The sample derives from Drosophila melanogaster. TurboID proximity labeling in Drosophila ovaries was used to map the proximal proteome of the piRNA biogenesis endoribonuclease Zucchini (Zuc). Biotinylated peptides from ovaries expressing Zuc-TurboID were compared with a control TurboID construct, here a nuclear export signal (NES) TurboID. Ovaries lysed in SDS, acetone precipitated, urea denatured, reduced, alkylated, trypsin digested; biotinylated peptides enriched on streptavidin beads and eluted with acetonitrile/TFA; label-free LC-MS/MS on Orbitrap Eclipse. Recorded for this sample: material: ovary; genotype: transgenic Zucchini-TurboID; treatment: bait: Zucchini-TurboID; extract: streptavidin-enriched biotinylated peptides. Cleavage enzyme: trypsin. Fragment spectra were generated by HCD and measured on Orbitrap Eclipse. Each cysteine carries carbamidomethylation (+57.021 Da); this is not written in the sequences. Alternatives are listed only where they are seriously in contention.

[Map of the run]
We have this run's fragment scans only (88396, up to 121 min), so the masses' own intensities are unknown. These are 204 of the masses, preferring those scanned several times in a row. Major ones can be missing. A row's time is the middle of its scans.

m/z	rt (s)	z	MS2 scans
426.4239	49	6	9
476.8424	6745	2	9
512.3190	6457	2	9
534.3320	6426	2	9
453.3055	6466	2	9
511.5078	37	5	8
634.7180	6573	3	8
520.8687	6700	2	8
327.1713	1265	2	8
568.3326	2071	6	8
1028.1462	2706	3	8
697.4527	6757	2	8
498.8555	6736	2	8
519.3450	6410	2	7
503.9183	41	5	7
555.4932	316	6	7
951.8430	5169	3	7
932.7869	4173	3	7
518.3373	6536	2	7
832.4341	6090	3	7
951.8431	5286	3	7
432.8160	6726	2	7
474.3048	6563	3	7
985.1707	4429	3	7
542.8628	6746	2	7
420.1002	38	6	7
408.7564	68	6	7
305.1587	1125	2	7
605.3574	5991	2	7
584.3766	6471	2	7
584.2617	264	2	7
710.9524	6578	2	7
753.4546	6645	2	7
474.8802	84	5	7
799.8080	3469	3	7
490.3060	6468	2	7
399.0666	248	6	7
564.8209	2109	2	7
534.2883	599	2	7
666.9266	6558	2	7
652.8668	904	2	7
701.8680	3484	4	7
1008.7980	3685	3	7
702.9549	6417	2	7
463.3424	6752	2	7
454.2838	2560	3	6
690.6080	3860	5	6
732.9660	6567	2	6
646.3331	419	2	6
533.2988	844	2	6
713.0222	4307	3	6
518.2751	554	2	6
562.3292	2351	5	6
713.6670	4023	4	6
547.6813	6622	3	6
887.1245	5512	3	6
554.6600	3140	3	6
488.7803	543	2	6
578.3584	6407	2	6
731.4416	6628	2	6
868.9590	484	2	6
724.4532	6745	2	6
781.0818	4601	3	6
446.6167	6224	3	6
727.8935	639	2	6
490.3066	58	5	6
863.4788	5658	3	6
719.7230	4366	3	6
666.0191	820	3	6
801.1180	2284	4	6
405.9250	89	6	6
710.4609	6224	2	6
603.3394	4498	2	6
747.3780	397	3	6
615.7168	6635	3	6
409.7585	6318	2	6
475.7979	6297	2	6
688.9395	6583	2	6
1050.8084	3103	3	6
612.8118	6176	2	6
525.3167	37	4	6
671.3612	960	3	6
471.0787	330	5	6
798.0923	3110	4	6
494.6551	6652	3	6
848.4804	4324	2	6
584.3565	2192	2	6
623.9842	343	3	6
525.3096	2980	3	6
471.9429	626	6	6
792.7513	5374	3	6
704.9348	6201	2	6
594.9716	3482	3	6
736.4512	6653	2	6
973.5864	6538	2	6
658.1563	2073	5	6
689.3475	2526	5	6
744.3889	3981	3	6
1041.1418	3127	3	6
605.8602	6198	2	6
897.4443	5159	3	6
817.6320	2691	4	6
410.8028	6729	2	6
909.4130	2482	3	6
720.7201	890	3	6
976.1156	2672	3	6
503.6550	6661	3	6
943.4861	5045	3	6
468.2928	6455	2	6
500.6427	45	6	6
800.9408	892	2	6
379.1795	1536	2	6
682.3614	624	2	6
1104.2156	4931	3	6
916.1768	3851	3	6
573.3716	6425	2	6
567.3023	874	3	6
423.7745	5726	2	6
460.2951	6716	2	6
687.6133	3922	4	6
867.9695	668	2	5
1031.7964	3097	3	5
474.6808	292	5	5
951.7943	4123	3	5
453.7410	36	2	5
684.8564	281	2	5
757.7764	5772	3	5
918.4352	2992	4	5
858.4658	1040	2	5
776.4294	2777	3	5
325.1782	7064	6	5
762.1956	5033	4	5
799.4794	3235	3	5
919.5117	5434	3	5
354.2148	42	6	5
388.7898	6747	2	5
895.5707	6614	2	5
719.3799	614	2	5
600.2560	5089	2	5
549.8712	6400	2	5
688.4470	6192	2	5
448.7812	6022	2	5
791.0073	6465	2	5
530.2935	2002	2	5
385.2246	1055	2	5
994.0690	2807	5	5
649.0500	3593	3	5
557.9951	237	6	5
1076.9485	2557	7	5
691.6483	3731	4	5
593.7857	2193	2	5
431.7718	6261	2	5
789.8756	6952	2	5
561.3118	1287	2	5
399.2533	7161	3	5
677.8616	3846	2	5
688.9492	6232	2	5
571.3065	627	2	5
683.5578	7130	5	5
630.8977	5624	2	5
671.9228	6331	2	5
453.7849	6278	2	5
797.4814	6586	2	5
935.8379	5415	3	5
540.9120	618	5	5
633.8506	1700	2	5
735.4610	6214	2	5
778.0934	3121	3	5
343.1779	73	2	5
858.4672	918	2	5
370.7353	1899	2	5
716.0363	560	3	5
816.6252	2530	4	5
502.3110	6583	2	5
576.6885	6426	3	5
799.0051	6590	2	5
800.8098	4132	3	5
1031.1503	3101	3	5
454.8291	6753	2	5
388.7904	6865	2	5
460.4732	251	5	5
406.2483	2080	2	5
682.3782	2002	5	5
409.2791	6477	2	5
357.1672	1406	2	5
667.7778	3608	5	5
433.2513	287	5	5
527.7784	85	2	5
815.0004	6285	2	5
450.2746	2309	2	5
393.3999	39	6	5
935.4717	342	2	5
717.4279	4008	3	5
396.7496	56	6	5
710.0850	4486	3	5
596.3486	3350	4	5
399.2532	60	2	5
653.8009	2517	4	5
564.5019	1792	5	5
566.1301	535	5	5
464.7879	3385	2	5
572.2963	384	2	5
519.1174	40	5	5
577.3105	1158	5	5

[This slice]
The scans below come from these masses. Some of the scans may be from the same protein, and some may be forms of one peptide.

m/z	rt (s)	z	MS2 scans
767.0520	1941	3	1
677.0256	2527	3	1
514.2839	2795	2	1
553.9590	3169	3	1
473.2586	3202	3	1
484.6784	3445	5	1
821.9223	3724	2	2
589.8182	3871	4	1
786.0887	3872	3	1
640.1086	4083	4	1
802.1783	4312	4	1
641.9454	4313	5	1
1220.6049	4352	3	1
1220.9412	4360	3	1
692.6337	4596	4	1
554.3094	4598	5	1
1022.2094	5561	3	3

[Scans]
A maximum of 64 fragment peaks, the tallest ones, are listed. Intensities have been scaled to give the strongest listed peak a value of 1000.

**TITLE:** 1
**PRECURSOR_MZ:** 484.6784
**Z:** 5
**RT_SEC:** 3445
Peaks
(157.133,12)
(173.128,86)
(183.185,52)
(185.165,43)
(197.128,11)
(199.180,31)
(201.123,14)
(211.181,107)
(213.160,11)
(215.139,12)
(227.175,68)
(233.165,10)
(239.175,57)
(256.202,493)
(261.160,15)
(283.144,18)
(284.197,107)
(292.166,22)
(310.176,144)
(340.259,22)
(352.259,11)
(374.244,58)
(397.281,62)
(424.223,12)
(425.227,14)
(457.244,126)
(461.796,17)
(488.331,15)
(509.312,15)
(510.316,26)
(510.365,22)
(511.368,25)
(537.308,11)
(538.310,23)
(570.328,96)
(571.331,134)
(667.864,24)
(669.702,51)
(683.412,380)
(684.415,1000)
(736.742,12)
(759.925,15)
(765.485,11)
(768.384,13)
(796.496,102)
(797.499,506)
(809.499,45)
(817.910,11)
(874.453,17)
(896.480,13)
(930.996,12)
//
Interpreted peaks:
765.485,y6
669.702,y16^3
213.160,b2 +VI
374.244,y6-18^2
185.165,a2
Best hit: VISIGFYRMLKSMQTYKIIK
Chance of being right: 0.60
Next best: nothing close
Protein: Maternal protein exuperantia (exu, P28750), if the peptide is right

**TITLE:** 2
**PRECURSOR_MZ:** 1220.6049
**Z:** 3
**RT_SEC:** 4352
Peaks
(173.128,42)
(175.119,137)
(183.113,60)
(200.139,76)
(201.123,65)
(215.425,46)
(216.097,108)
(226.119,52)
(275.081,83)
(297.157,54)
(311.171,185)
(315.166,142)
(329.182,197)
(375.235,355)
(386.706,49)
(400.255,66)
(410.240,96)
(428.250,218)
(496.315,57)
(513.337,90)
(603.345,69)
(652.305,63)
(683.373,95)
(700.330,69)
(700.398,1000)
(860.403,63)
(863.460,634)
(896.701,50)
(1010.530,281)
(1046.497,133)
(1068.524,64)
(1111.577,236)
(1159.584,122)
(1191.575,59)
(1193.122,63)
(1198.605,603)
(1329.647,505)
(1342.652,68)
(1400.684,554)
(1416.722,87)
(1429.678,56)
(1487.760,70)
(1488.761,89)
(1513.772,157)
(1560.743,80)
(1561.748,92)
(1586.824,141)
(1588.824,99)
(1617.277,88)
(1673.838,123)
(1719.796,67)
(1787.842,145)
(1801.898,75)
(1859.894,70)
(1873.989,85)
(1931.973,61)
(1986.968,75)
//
Interpreted peaks:
175.119,y1 +R
375.235,y3 +TV
603.345,y5 +LD
700.398,y6 +P
863.460,y7 +Y
1010.530,y8 +F
1111.577,y9 +T
1198.605,y10 +S
1329.647,y11 +M
1400.684,y12 +A
1513.772,y13 +I
1787.842,y16 +GGC
201.123,b2 +LS
329.182,b3 +Q
428.250,b4 +V
1416.722,b12
1487.760,b13 +A
1586.824,b14 +V
683.373,y6-17
183.113,b2-18
311.171,b3-18
410.240,b4-18
173.128,a2
400.255,a4
216.097,int. SQ
275.081,int. GGC
297.157,int. SQV-18
315.166,int. SQV
1488.761,b13+i
Best hit: LSQVLSYQNFVHAVSGAAGGCIAMSTFYPLDTVR
Chance of being right: 0.99
Next best: nothing close
Protein: RE36975p (PMP34, Q8IGS6)

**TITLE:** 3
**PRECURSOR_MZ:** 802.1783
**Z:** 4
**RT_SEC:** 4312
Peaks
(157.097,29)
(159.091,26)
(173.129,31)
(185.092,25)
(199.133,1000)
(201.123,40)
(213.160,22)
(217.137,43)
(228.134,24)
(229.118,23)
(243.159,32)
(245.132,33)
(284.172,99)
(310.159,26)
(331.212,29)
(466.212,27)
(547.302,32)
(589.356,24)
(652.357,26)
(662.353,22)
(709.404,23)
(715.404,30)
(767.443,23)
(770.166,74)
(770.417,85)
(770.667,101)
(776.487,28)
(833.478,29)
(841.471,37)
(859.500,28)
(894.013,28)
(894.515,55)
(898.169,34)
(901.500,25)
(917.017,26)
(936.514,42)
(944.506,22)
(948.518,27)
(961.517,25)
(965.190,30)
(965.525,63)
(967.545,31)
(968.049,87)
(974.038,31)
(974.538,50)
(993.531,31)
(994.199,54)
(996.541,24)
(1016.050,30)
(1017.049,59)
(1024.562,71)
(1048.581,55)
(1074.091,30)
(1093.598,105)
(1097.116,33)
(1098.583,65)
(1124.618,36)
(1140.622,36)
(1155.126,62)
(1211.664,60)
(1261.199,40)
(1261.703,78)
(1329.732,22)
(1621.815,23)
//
Interpreted peaks:
589.356,y5
833.478,y7 +MI
996.541,y8 +Y
1093.598,y9 +P
547.302,y9^2
948.518,y15^2
1017.049,y16^2 +H
1098.583,y17^2 +Y
1155.126,y18^2 +I
770.417,y18^3
1211.664,y19^2 +L
1261.199,y20^2 +V
965.190,y24^3
994.199,y25^3 +S
770.166,y26^4 +P
965.525,y24^3+i
1261.703,y20^2+i
Best hit: AGPSSDGIVLIYHEERKFIPYMILESLK
Chance of being right: 0.90
Next best: nothing close
Protein: Maternal protein exuperantia (exu, P28750)

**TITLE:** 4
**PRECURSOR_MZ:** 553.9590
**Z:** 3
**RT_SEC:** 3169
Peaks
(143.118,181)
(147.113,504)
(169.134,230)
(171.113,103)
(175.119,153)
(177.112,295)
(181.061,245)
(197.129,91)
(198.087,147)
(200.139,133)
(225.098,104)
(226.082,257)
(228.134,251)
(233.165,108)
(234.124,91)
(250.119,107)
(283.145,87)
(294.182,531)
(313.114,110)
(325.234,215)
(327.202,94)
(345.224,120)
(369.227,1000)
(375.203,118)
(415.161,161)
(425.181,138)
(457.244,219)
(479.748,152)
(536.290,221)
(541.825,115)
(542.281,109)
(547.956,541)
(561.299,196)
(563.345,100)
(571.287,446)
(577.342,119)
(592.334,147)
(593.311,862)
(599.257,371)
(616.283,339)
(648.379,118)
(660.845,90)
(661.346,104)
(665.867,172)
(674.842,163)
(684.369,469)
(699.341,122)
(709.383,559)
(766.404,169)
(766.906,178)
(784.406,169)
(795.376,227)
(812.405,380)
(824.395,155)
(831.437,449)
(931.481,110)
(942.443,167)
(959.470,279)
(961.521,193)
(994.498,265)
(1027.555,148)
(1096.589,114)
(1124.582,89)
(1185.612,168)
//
Interpreted peaks:
147.113,y1 +K
294.182,y2 +F
457.244,y3 +Y
571.287,y4 +N
684.369,y5 +L
831.437,y6 +F
1027.555,y8 +PV
592.334,y9^2 +R
665.867,y10^2 +F
709.383,y11^2 +S
766.404,y12^2 +N
225.098,b2-18
226.082,b2-17
313.114,b3-17
616.283,b5-17
812.405,b7-17
959.470,b8-17
479.748,b8-18^2
536.290,b9-18^2
1185.612,b10-18
593.311,b10-18^2
674.842,b11-18^2
547.956,precursor-18^3
169.134,int. PV-28
197.129,int. PV
200.139,int. LN-28
228.134,int. LN
375.203,int. FLN
425.181,int. NYF
766.906,y12^2+i
Best hit: QNSFRPVFLNYFK
Chance of being right: 0.99
Next best: nothing close
Protein: Maternal protein exuperantia (exu, P28750)

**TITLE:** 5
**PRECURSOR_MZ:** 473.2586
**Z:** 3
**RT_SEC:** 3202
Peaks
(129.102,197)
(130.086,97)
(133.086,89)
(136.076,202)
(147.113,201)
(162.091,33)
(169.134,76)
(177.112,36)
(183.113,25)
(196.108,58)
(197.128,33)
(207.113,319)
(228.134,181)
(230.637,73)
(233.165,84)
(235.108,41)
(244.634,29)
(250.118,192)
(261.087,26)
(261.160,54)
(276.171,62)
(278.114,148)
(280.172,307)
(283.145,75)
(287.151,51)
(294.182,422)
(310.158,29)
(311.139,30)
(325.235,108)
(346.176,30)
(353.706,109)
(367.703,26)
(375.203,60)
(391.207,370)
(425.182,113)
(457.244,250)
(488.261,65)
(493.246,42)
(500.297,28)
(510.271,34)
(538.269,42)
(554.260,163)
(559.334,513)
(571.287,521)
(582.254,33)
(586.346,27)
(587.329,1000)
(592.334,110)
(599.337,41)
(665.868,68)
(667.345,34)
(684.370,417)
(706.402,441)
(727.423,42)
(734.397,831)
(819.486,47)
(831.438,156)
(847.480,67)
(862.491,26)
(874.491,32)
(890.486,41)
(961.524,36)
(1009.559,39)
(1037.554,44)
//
Compared with scan 4, this peptide measures about 242.10 Da lighter. Shared peaks include scan 4's y1, y2, y3, y4, y5, y6, y9^2 and y10^2.
Interpreted peaks:
147.113,y1 +K
294.182,y2 +F
457.244,y3 +Y
571.287,y4 +N
684.370,y5 +L
831.438,y6 +F
592.334,y9^2 +RPV
665.868,y10^2 +F
235.108,b2 +SF
391.207,b3 +R
196.108,b3^2
488.261,b4 +P
244.634,b4^2
587.329,b5 +V
734.397,b6 +F
367.703,b6^2
847.480,b7 +L
961.524,b8 +N
129.102,y1-18
130.086,y1-17
276.171,y2-18
554.260,y4-17
667.345,y5-17
207.113,a2
559.334,a5
706.402,a6
819.486,a7
169.134,int. PV-28
197.128,int. PV
228.134,int. LN
233.165,int. FL-28
250.118,int. NY-28
261.160,int. FL
278.114,int. NY
283.145,int. YF-28
311.139,int. YF
375.203,int. FLN
425.182,int. NYF
500.297,int. FRPV
538.269,int. FLNY
136.076,immonium Y
Best hit: SFRPVFLNYFK
Chance of being right: 0.99
Next best: nothing close
Protein: Maternal protein exuperantia (exu, P28750)

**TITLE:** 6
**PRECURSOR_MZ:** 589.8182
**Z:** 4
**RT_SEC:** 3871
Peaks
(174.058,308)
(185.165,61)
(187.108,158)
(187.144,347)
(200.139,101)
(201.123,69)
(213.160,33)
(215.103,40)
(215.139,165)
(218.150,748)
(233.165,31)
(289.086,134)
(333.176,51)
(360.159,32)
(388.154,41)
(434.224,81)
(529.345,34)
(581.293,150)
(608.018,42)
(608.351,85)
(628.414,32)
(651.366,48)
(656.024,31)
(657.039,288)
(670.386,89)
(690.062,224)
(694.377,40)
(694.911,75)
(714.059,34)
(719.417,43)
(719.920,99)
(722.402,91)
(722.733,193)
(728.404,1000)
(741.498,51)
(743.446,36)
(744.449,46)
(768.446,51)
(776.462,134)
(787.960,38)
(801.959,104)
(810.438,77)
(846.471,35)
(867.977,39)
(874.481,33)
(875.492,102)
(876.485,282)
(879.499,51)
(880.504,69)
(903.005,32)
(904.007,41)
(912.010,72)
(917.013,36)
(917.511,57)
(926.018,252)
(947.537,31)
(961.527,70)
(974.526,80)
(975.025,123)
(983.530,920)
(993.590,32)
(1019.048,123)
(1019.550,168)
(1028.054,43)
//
Interpreted peaks:
218.150,y2 +AK
333.176,y3 +D
434.224,y4 +T
581.293,y5 +F
694.377,y6 +I
608.018,y15^3
657.039,y16^3 +F
690.062,y17^3 +V
728.404,y18^3 +D
174.058,b1 +[Acetyl]-M
289.086,b2 +D
388.154,b3 +V
200.139,y2-18
201.123,y2-17
846.471,y14-17^2
903.005,y15-17^2
360.159,a3
608.351,y15^3+i
Best hit: [Acetyl]-MDVFLMIRRQKTTIFTDAK
Chance of being right: 0.99
Next best: nothing close
Protein: Elongin-B (EloB, O44226)

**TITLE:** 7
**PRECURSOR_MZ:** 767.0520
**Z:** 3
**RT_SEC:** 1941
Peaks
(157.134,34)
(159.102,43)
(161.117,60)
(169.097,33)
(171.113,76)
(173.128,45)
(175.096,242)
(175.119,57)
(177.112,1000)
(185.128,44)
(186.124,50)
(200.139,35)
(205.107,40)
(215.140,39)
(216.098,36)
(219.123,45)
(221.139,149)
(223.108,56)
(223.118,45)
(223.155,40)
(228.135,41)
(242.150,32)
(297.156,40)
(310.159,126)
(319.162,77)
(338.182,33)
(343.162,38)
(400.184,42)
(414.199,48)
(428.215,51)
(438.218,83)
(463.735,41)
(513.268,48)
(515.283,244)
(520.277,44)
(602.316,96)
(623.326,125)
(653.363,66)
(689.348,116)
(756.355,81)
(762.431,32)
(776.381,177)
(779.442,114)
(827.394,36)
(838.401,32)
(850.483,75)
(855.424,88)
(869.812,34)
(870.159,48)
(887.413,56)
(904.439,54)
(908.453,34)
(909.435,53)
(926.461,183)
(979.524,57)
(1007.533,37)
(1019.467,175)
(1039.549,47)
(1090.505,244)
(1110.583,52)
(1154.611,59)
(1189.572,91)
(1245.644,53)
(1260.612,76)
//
Interpreted peaks:
319.162,y3 +GDK
515.283,y5 +PV
602.316,y6 +S
689.348,y7 +S
776.381,y8 +S
904.439,y9 +Q
1019.467,y10 +D
1090.505,y11 +A
1189.572,y12 +V
1260.612,y13 +A
171.113,b2 +VA
400.184,b4 +DN
513.268,b5 +I
756.355,b8 +DAG
855.424,b9 +V
926.461,b10 +A
1039.549,b11 +I
1110.583,b12 +A
887.413,y9-17
838.401,b9-17
908.453,b10-18
909.435,b10-17
228.135,int. AGV
242.150,int. AVA
343.162,int. DNI
414.199,int. ADNI
Best hit: VADNIDAGVAIAVADQSSSPVGDK
Chance of being right: 0.99
Next best: nothing close
Protein: Maternal protein exuperantia (exu, P28750)

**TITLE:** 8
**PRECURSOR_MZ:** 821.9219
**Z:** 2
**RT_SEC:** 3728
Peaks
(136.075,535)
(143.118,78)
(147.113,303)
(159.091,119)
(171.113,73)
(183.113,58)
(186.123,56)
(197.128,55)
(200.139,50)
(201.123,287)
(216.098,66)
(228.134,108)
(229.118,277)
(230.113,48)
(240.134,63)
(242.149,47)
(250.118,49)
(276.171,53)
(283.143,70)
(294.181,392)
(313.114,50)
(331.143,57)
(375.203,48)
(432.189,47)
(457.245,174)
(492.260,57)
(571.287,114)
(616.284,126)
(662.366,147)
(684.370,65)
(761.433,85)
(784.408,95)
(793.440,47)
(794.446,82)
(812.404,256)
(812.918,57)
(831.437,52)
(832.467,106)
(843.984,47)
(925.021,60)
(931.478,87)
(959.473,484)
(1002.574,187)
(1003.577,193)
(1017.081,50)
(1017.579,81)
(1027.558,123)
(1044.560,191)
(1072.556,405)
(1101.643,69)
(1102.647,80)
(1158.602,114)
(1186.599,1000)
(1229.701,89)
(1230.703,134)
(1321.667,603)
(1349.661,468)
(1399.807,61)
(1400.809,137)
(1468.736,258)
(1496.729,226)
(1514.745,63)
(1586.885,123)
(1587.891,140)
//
Relative to scan 4, this peptide measures about 17.03 Da lighter. Recurring here: scan 4's y1, y2, y3, y4, y5, y6 and y8.
Interpreted peaks:
147.113,y1 +K
294.181,y2 +F
457.245,y3 +Y
571.287,y4 +N
684.370,y5 +L
831.437,y6 +F
1027.558,y8 +PV
313.114,b3 +[Gln->pyro-Glu]-QNS
616.284,b5 +FR
812.404,b7 +PV
959.473,b8 +F
1072.556,b9 +L
1186.599,b10 +N
1349.661,b11 +Y
1496.729,b12 +F
276.171,y2-18
784.408,a7
931.478,a8
1044.560,a9
1158.602,a10
1321.667,a11
1468.736,a12
812.918,precursor-18^2
197.128,int. PV
200.139,int. LN-28
228.134,int. LN
375.203,int. FLN
136.075,immonium Y
Best hit: [Gln->pyro-Glu]-QNSFRPVFLNYFK
Chance of being right: 0.99
Next best: nothing close
Protein: Maternal protein exuperantia (exu, P28750)
Probable second peptide in the scan: VEAGSTCAVWGLGAVGLAVGLGCKK (3+), giving b2 229.118, y4 492.260, y6 662.366, y7 761.433, y8 832.467, y10 1002.574, y11 1101.643, y13 1229.701, y15 1399.807

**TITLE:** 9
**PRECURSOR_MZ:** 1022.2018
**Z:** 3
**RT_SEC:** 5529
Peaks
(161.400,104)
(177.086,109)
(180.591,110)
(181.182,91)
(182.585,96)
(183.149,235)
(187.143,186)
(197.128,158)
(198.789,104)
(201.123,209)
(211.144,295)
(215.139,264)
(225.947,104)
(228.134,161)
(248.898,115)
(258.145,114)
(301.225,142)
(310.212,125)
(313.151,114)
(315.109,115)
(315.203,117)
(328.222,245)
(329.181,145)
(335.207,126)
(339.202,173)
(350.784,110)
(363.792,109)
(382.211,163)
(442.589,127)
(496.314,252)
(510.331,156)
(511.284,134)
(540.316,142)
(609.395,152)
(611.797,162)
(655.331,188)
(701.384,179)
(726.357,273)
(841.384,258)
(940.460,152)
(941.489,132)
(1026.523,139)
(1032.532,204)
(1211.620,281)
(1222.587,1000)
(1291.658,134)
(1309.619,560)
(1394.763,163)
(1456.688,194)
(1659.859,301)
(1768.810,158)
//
Interpreted peaks:
726.357,y6
841.384,y7 +D
940.460,y8 +V
1222.587,y11 +PAN
611.797,y11^2
1309.619,y12 +S
1456.688,y13 +F
215.139,b2 +TI
328.222,b3 +L
197.128,b2-18
310.212,b3-18
510.331,b5-18
609.395,b6-18
187.143,a2
201.123,int. LS
228.134,int. LN
258.145,int. ASV
313.151,int. PNT
382.211,int. PANV
Best hit: TILLSVISLLNEPNTFSPANVDASVMYR
Chance of being right: 0.90
Next best: nothing close
Protein: GH23746p (CG7656, Q6AWG5)

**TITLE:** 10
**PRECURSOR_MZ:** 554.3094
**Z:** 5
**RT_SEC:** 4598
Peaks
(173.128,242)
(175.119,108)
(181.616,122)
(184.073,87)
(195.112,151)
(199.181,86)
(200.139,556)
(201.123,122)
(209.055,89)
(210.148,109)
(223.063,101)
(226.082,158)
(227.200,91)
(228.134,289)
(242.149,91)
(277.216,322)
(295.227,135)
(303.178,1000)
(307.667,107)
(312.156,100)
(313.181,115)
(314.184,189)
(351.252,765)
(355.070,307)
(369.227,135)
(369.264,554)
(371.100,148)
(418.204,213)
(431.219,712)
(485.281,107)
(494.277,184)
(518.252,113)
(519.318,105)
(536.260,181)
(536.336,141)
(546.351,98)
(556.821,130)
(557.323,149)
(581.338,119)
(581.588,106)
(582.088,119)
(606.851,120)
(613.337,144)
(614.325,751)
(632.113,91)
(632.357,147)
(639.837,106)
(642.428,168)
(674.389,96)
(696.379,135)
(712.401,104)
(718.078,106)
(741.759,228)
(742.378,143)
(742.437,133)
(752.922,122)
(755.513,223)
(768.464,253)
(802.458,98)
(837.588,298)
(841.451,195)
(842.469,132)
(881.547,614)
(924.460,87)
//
Interpreted peaks:
175.119,y1 +R
303.178,y2 +Q
418.204,y3 +D
614.325,y5 +PV
307.667,y5^2
742.378,y6 +Q
841.451,y7 +V
485.281,y8^2 +K
718.078,y18^3
741.759,y19^3 +A
226.082,b2-18
312.156,int. PVD
Best hit: ENTTVAELKRMIEGILKVQPVDQR
Chance of being right: 0.90
Next best: nothing close
Protein: Elongin-B (EloB, O44226)

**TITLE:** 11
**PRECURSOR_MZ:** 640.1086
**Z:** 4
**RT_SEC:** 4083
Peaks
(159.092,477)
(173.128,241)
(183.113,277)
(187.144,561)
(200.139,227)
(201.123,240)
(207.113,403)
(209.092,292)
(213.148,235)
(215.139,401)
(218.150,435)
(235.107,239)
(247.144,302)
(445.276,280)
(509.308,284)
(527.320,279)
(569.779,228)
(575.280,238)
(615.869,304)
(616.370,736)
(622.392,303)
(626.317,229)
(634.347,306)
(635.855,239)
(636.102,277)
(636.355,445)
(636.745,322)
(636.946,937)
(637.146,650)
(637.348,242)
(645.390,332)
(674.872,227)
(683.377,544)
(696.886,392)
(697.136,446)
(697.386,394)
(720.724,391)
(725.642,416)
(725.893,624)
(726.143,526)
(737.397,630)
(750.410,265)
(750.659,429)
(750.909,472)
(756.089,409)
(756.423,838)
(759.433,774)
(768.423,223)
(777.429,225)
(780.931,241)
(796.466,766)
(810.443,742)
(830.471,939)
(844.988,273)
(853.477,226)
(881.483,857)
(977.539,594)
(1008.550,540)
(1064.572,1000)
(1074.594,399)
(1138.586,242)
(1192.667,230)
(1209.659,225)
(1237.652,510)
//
Interpreted peaks:
218.150,y2 +AK
445.276,y4 +NL
645.390,y6 +SI
759.433,y7 +N
830.471,y8 +A
977.539,y9 +F
1064.572,y10 +S
1192.667,y11 +K
756.089,y21^3
810.443,y22^3 +Y
683.377,b12^2
200.139,y2-18
201.123,y2-17
674.872,b12-17^2
635.855,precursor-17^4
636.102,precursor-17^4+i
636.355,precursor-17^4+2i
756.423,y21^3+i
Best hit: KYGLLERFTASVKSFANSINLAK
Chance of being right: 0.90
Next best: nothing close
Protein: Maternal protein exuperantia (exu, P28750)

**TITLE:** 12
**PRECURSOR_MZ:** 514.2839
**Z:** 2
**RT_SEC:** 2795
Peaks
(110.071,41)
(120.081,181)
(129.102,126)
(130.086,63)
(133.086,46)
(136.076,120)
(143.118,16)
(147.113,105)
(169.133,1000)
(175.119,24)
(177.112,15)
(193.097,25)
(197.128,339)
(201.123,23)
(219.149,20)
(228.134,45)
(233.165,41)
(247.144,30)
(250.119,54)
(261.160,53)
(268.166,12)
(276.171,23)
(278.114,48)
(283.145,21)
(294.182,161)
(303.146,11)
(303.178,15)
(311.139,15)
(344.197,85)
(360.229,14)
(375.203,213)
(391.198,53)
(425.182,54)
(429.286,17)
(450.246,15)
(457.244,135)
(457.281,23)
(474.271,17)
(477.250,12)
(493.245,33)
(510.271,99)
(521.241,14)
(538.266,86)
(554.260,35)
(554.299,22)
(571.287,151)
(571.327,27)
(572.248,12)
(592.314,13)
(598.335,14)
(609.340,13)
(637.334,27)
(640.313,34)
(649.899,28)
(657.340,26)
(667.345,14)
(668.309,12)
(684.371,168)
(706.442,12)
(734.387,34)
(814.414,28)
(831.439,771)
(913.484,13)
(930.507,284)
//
Compared with scan 5, the neutral mass is about 390.20 Da lighter. Recurring here: scan 5's y1, y2, y3, y4, y5 and y6. Moved by the same mass: that scan's b5 to 197.128 (b2 here), b6 to 344.197 (b3 here), b7 to 457.281 (b4 here), b8 to 571.327 (b5 here).
Interpreted peaks:
147.113,y1 +K
294.182,y2 +F
457.244,y3 +Y
571.287,y4 +N
684.371,y5 +L
831.439,y6 +F
930.507,y7 +V
197.128,b2 +PV
344.197,b3 +F
457.281,b4 +L
571.327,b5 +N
734.387,b6 +Y
129.102,y1-18
130.086,y1-17
276.171,y2-18
554.260,y4-17
667.345,y5-17
814.414,y6-17
913.484,y7-17
554.299,b5-17
169.133,a2
429.286,a4
219.149,int. VF-28
228.134,int. LN
233.165,int. FL-28
247.144,int. VF
250.119,int. NY-28
261.160,int. FL
278.114,int. NY
283.145,int. YF-28
311.139,int. YF
360.229,int. VFL
375.203,int. FLN
391.198,int. LNY
425.182,int. NYF
474.271,int. VFLN
538.266,int. FLNY
120.081,immonium F
136.076,immonium Y
Best hit: PVFLNYFK
Chance of being right: 0.99
Next best: nothing close
Protein: Maternal protein exuperantia (exu, P28750)

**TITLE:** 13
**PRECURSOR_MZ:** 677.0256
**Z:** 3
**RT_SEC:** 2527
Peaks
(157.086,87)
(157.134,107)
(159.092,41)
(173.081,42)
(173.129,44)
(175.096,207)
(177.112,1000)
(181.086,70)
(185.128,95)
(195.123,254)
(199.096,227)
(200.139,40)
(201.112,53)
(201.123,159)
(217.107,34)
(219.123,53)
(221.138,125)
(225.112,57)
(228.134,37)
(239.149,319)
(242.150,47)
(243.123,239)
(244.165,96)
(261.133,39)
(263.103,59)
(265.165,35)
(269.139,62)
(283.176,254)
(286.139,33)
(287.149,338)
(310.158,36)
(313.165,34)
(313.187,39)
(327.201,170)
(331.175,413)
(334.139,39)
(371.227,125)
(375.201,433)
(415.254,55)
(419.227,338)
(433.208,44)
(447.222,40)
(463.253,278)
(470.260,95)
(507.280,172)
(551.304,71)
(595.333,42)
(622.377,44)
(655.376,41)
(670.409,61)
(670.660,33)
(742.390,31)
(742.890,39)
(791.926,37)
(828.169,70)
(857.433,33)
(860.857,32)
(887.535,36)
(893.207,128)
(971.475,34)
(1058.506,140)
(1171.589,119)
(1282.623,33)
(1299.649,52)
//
Interpreted peaks:
244.165,y2 +PK
470.260,y4 +PE
655.376,y6 +GK
857.433,y8 +SD
971.475,y9 +N
1058.506,y10 +S
1171.589,y11 +L
1299.649,y12 +Q
742.390,y14^2 +AL
791.926,y15^2 +V
185.128,b2 +LA
447.222,b4 +FD
1282.623,y12-17
157.134,a2
419.227,a4
742.890,y14^2+i
Best hit: LAFDVALQLSNSDGKPEPK
Chance of being right: 0.90
Next best: nothing close
Protein: Maternal protein exuperantia (exu, P28750)

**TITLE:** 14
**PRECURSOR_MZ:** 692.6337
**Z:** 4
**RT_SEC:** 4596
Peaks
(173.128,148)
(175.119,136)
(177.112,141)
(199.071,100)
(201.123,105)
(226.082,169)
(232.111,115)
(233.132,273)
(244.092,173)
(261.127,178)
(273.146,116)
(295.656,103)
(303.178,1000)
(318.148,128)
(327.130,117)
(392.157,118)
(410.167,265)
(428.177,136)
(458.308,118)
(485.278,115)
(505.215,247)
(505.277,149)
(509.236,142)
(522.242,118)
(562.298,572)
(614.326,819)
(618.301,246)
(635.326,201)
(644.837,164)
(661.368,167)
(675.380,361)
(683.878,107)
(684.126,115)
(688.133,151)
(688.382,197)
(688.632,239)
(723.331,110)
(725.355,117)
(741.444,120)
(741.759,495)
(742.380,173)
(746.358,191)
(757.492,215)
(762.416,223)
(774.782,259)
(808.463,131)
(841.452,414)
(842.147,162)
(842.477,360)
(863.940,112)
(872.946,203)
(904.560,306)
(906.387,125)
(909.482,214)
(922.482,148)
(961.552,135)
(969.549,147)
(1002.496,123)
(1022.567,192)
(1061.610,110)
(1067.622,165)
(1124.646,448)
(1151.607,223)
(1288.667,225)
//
Same neutral mass as scan 10, in a different charge state and at about the same time. Recurring here: that scan's y1, y2, y5, y6, y7, y8^2 and y19^3.
Interpreted peaks:
175.119,y1 +R
303.178,y2 +Q
614.326,y5 +PVD
742.380,y6 +Q
841.452,y7 +V
969.549,y8 +K
485.278,y8^2
741.759,y19^3
774.782,y20^3 +V
808.463,y21^3 +T
842.147,y22^3 +T
244.092,b2 +EN
725.355,y6-17
226.082,b2-18
327.130,b3-18
428.177,b4-18
688.133,precursor-18^4
688.382,precursor-17^4
688.632,precursor-17^4+i
842.477,y22^3+i
Best hit: ENTTVAELKRMIEGILKVQPVDQR
Chance of being right: 0.90
Next best: nothing close
Protein: Elongin-B (EloB, O44226)
Probable second peptide in the scan: M[Oxidation]LGYFSLVGLLR (2+), giving b2 261.127, b3 318.148, y4 458.308, y7 757.492, y8 904.560, y9 1067.622, y10 1124.646

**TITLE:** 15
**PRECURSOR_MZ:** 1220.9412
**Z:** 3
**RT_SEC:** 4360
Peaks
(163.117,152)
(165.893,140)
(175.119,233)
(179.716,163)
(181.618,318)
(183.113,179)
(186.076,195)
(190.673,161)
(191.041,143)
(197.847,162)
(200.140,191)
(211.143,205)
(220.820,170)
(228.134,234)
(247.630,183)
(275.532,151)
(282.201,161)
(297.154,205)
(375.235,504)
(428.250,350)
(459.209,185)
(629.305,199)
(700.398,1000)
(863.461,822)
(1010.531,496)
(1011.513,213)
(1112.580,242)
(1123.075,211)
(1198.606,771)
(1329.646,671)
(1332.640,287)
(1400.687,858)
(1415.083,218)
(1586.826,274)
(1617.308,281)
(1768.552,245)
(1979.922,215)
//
Interpreted peaks:
175.119,y1 +R
375.235,y3 +TV
700.398,y6 +PLD
863.461,y7 +Y
1010.531,y8 +F
1198.606,y10 +ST
1329.646,y11 +M
1400.687,y12 +A
428.250,b4
1586.826,b14
183.113,b2-18
200.140,int. QV-28
211.143,int. PL
228.134,int. QV
Best hit: LSQVLSYQNFVHAVSGAAGGCIAMSTFYPLDTVR at M+1
Chance of being right: 0.90
Next best: nothing close
Protein: RE36975p (PMP34, Q8IGS6)

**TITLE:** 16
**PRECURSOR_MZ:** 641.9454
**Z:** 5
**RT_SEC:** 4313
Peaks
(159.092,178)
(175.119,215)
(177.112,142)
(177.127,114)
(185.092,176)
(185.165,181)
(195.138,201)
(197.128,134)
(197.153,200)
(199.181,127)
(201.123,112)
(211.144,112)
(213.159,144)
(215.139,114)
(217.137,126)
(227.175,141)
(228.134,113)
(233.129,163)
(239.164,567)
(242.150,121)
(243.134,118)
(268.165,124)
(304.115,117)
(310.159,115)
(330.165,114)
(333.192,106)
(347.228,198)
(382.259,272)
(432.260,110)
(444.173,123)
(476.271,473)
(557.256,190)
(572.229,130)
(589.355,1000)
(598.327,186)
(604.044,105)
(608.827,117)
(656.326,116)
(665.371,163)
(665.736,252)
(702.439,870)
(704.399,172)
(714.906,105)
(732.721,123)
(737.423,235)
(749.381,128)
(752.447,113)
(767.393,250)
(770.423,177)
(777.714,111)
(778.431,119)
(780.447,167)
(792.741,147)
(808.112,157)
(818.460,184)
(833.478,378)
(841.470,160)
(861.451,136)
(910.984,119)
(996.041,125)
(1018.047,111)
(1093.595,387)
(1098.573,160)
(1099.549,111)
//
The same neutral mass as scan 3, at another charge and at about the same time. Recurring here: scan 3's y5, y7, y9, y17^2 and y18^3.
Interpreted peaks:
347.228,y3 +SLK
476.271,y4 +E
589.355,y5 +L
702.439,y6 +I
833.478,y7 +M
1093.595,y9 +PY
1098.573,y17^2
732.721,y17^3
770.423,y18^3 +I
808.112,y19^3 +L
572.229,b7
330.165,int. LES
444.173,int. PSSDG
557.256,int. PSSDGI
Best hit: AGPSSDGIVLIYHEERKFIPYMILESLK
Chance of being right: 0.90
Next best: nothing close
Protein: Maternal protein exuperantia (exu, P28750)

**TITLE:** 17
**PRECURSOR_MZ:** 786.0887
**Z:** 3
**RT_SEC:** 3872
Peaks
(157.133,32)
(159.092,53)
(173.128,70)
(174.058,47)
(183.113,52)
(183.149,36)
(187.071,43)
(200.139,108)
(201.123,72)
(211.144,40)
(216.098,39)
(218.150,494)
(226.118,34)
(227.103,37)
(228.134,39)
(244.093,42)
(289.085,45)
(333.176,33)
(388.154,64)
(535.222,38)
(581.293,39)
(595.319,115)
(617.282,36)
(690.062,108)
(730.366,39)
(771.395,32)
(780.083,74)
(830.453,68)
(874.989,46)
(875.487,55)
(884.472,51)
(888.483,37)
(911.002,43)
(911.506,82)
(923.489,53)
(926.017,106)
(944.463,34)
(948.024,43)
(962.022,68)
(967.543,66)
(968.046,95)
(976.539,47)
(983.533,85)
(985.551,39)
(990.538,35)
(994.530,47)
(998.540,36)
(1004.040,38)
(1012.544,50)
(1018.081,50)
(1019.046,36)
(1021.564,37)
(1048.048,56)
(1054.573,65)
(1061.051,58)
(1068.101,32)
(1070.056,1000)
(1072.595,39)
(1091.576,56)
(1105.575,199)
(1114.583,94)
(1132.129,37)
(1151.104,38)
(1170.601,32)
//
Same neutral mass as scan 6, in a different charge state and at about the same time. Recurring here: that scan's b1, b2, b3, y2, y3, y5 and y17^3.
Interpreted peaks:
218.150,y2 +AK
333.176,y3 +D
581.293,y5 +FT
690.062,y17^3
174.058,b1 +[Acetyl]-M
289.085,b2 +D
388.154,b3 +V
535.222,b4 +F
888.483,b14^2
962.022,b15^2 +F
1012.544,b16^2 +T
1070.056,b17^2 +D
1105.575,b18^2 +A
200.139,y2-18
201.123,y2-17
976.539,y16-17^2
1004.040,b16-17^2
1061.051,b17-18^2
780.083,precursor-18^3
187.071,int. DA
Best hit: [Acetyl]-MDVFLMIRRQKTTIFTDAK
Chance of being right: 0.99
Next best: nothing close
Protein: Elongin-B (EloB, O44226)

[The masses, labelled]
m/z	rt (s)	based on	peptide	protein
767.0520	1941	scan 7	VADNIDAGVAIAVADQSSSPVGDK	exu
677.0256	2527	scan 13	LAFDVALQLSNSDGKPEPK	exu
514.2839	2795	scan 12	PVFLNYFK	exu
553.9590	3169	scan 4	QNSFRPVFLNYFK	exu
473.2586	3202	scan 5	SFRPVFLNYFK	exu
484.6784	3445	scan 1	VISIGFYRMLKSMQTYKIIK (uncertain)	exu, if the peptide is right
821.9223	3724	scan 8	[Gln->pyro-Glu]-QNSFRPVFLNYFK	exu
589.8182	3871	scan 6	[Acetyl]-MDVFLMIRRQKTTIFTDAK	EloB
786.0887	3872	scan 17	[Acetyl]-MDVFLMIRRQKTTIFTDAK	EloB
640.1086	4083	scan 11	KYGLLERFTASVKSFANSINLAK	exu
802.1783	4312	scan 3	AGPSSDGIVLIYHEERKFIPYMILESLK	exu
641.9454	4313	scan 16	AGPSSDGIVLIYHEERKFIPYMILESLK	exu
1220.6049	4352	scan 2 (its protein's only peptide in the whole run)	LSQVLSYQNFVHAVSGAAGGCIAMSTFYPLDTVR	PMP34 (rests on one peptide)
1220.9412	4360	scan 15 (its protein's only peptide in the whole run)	LSQVLSYQNFVHAVSGAAGGCIAMSTFYPLDTVR at M+1	PMP34 (rests on one peptide)
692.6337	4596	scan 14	ENTTVAELKRMIEGILKVQPVDQR	EloB
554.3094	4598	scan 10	ENTTVAELKRMIEGILKVQPVDQR	EloB
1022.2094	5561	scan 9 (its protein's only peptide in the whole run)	TILLSVISLLNEPNTFSPANVDASVMYR	GH23746p (Q6AWG5) (rests on one peptide)

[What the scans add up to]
- Scans 3, 4, 5, 7, 8, 11, 12, 13 and 16: 7 peptides of Maternal protein exuperantia (exu, P28750). These scans cover residues 2-25, 126-176, 267-285 and 321-333 of its 532 residues. Scan 1 may belong here too.
- Scans 6, 10, 14 and 17: 2 peptides of Elongin-B (EloB, O44226). These scans cover residues 1-43 of its 118 residues.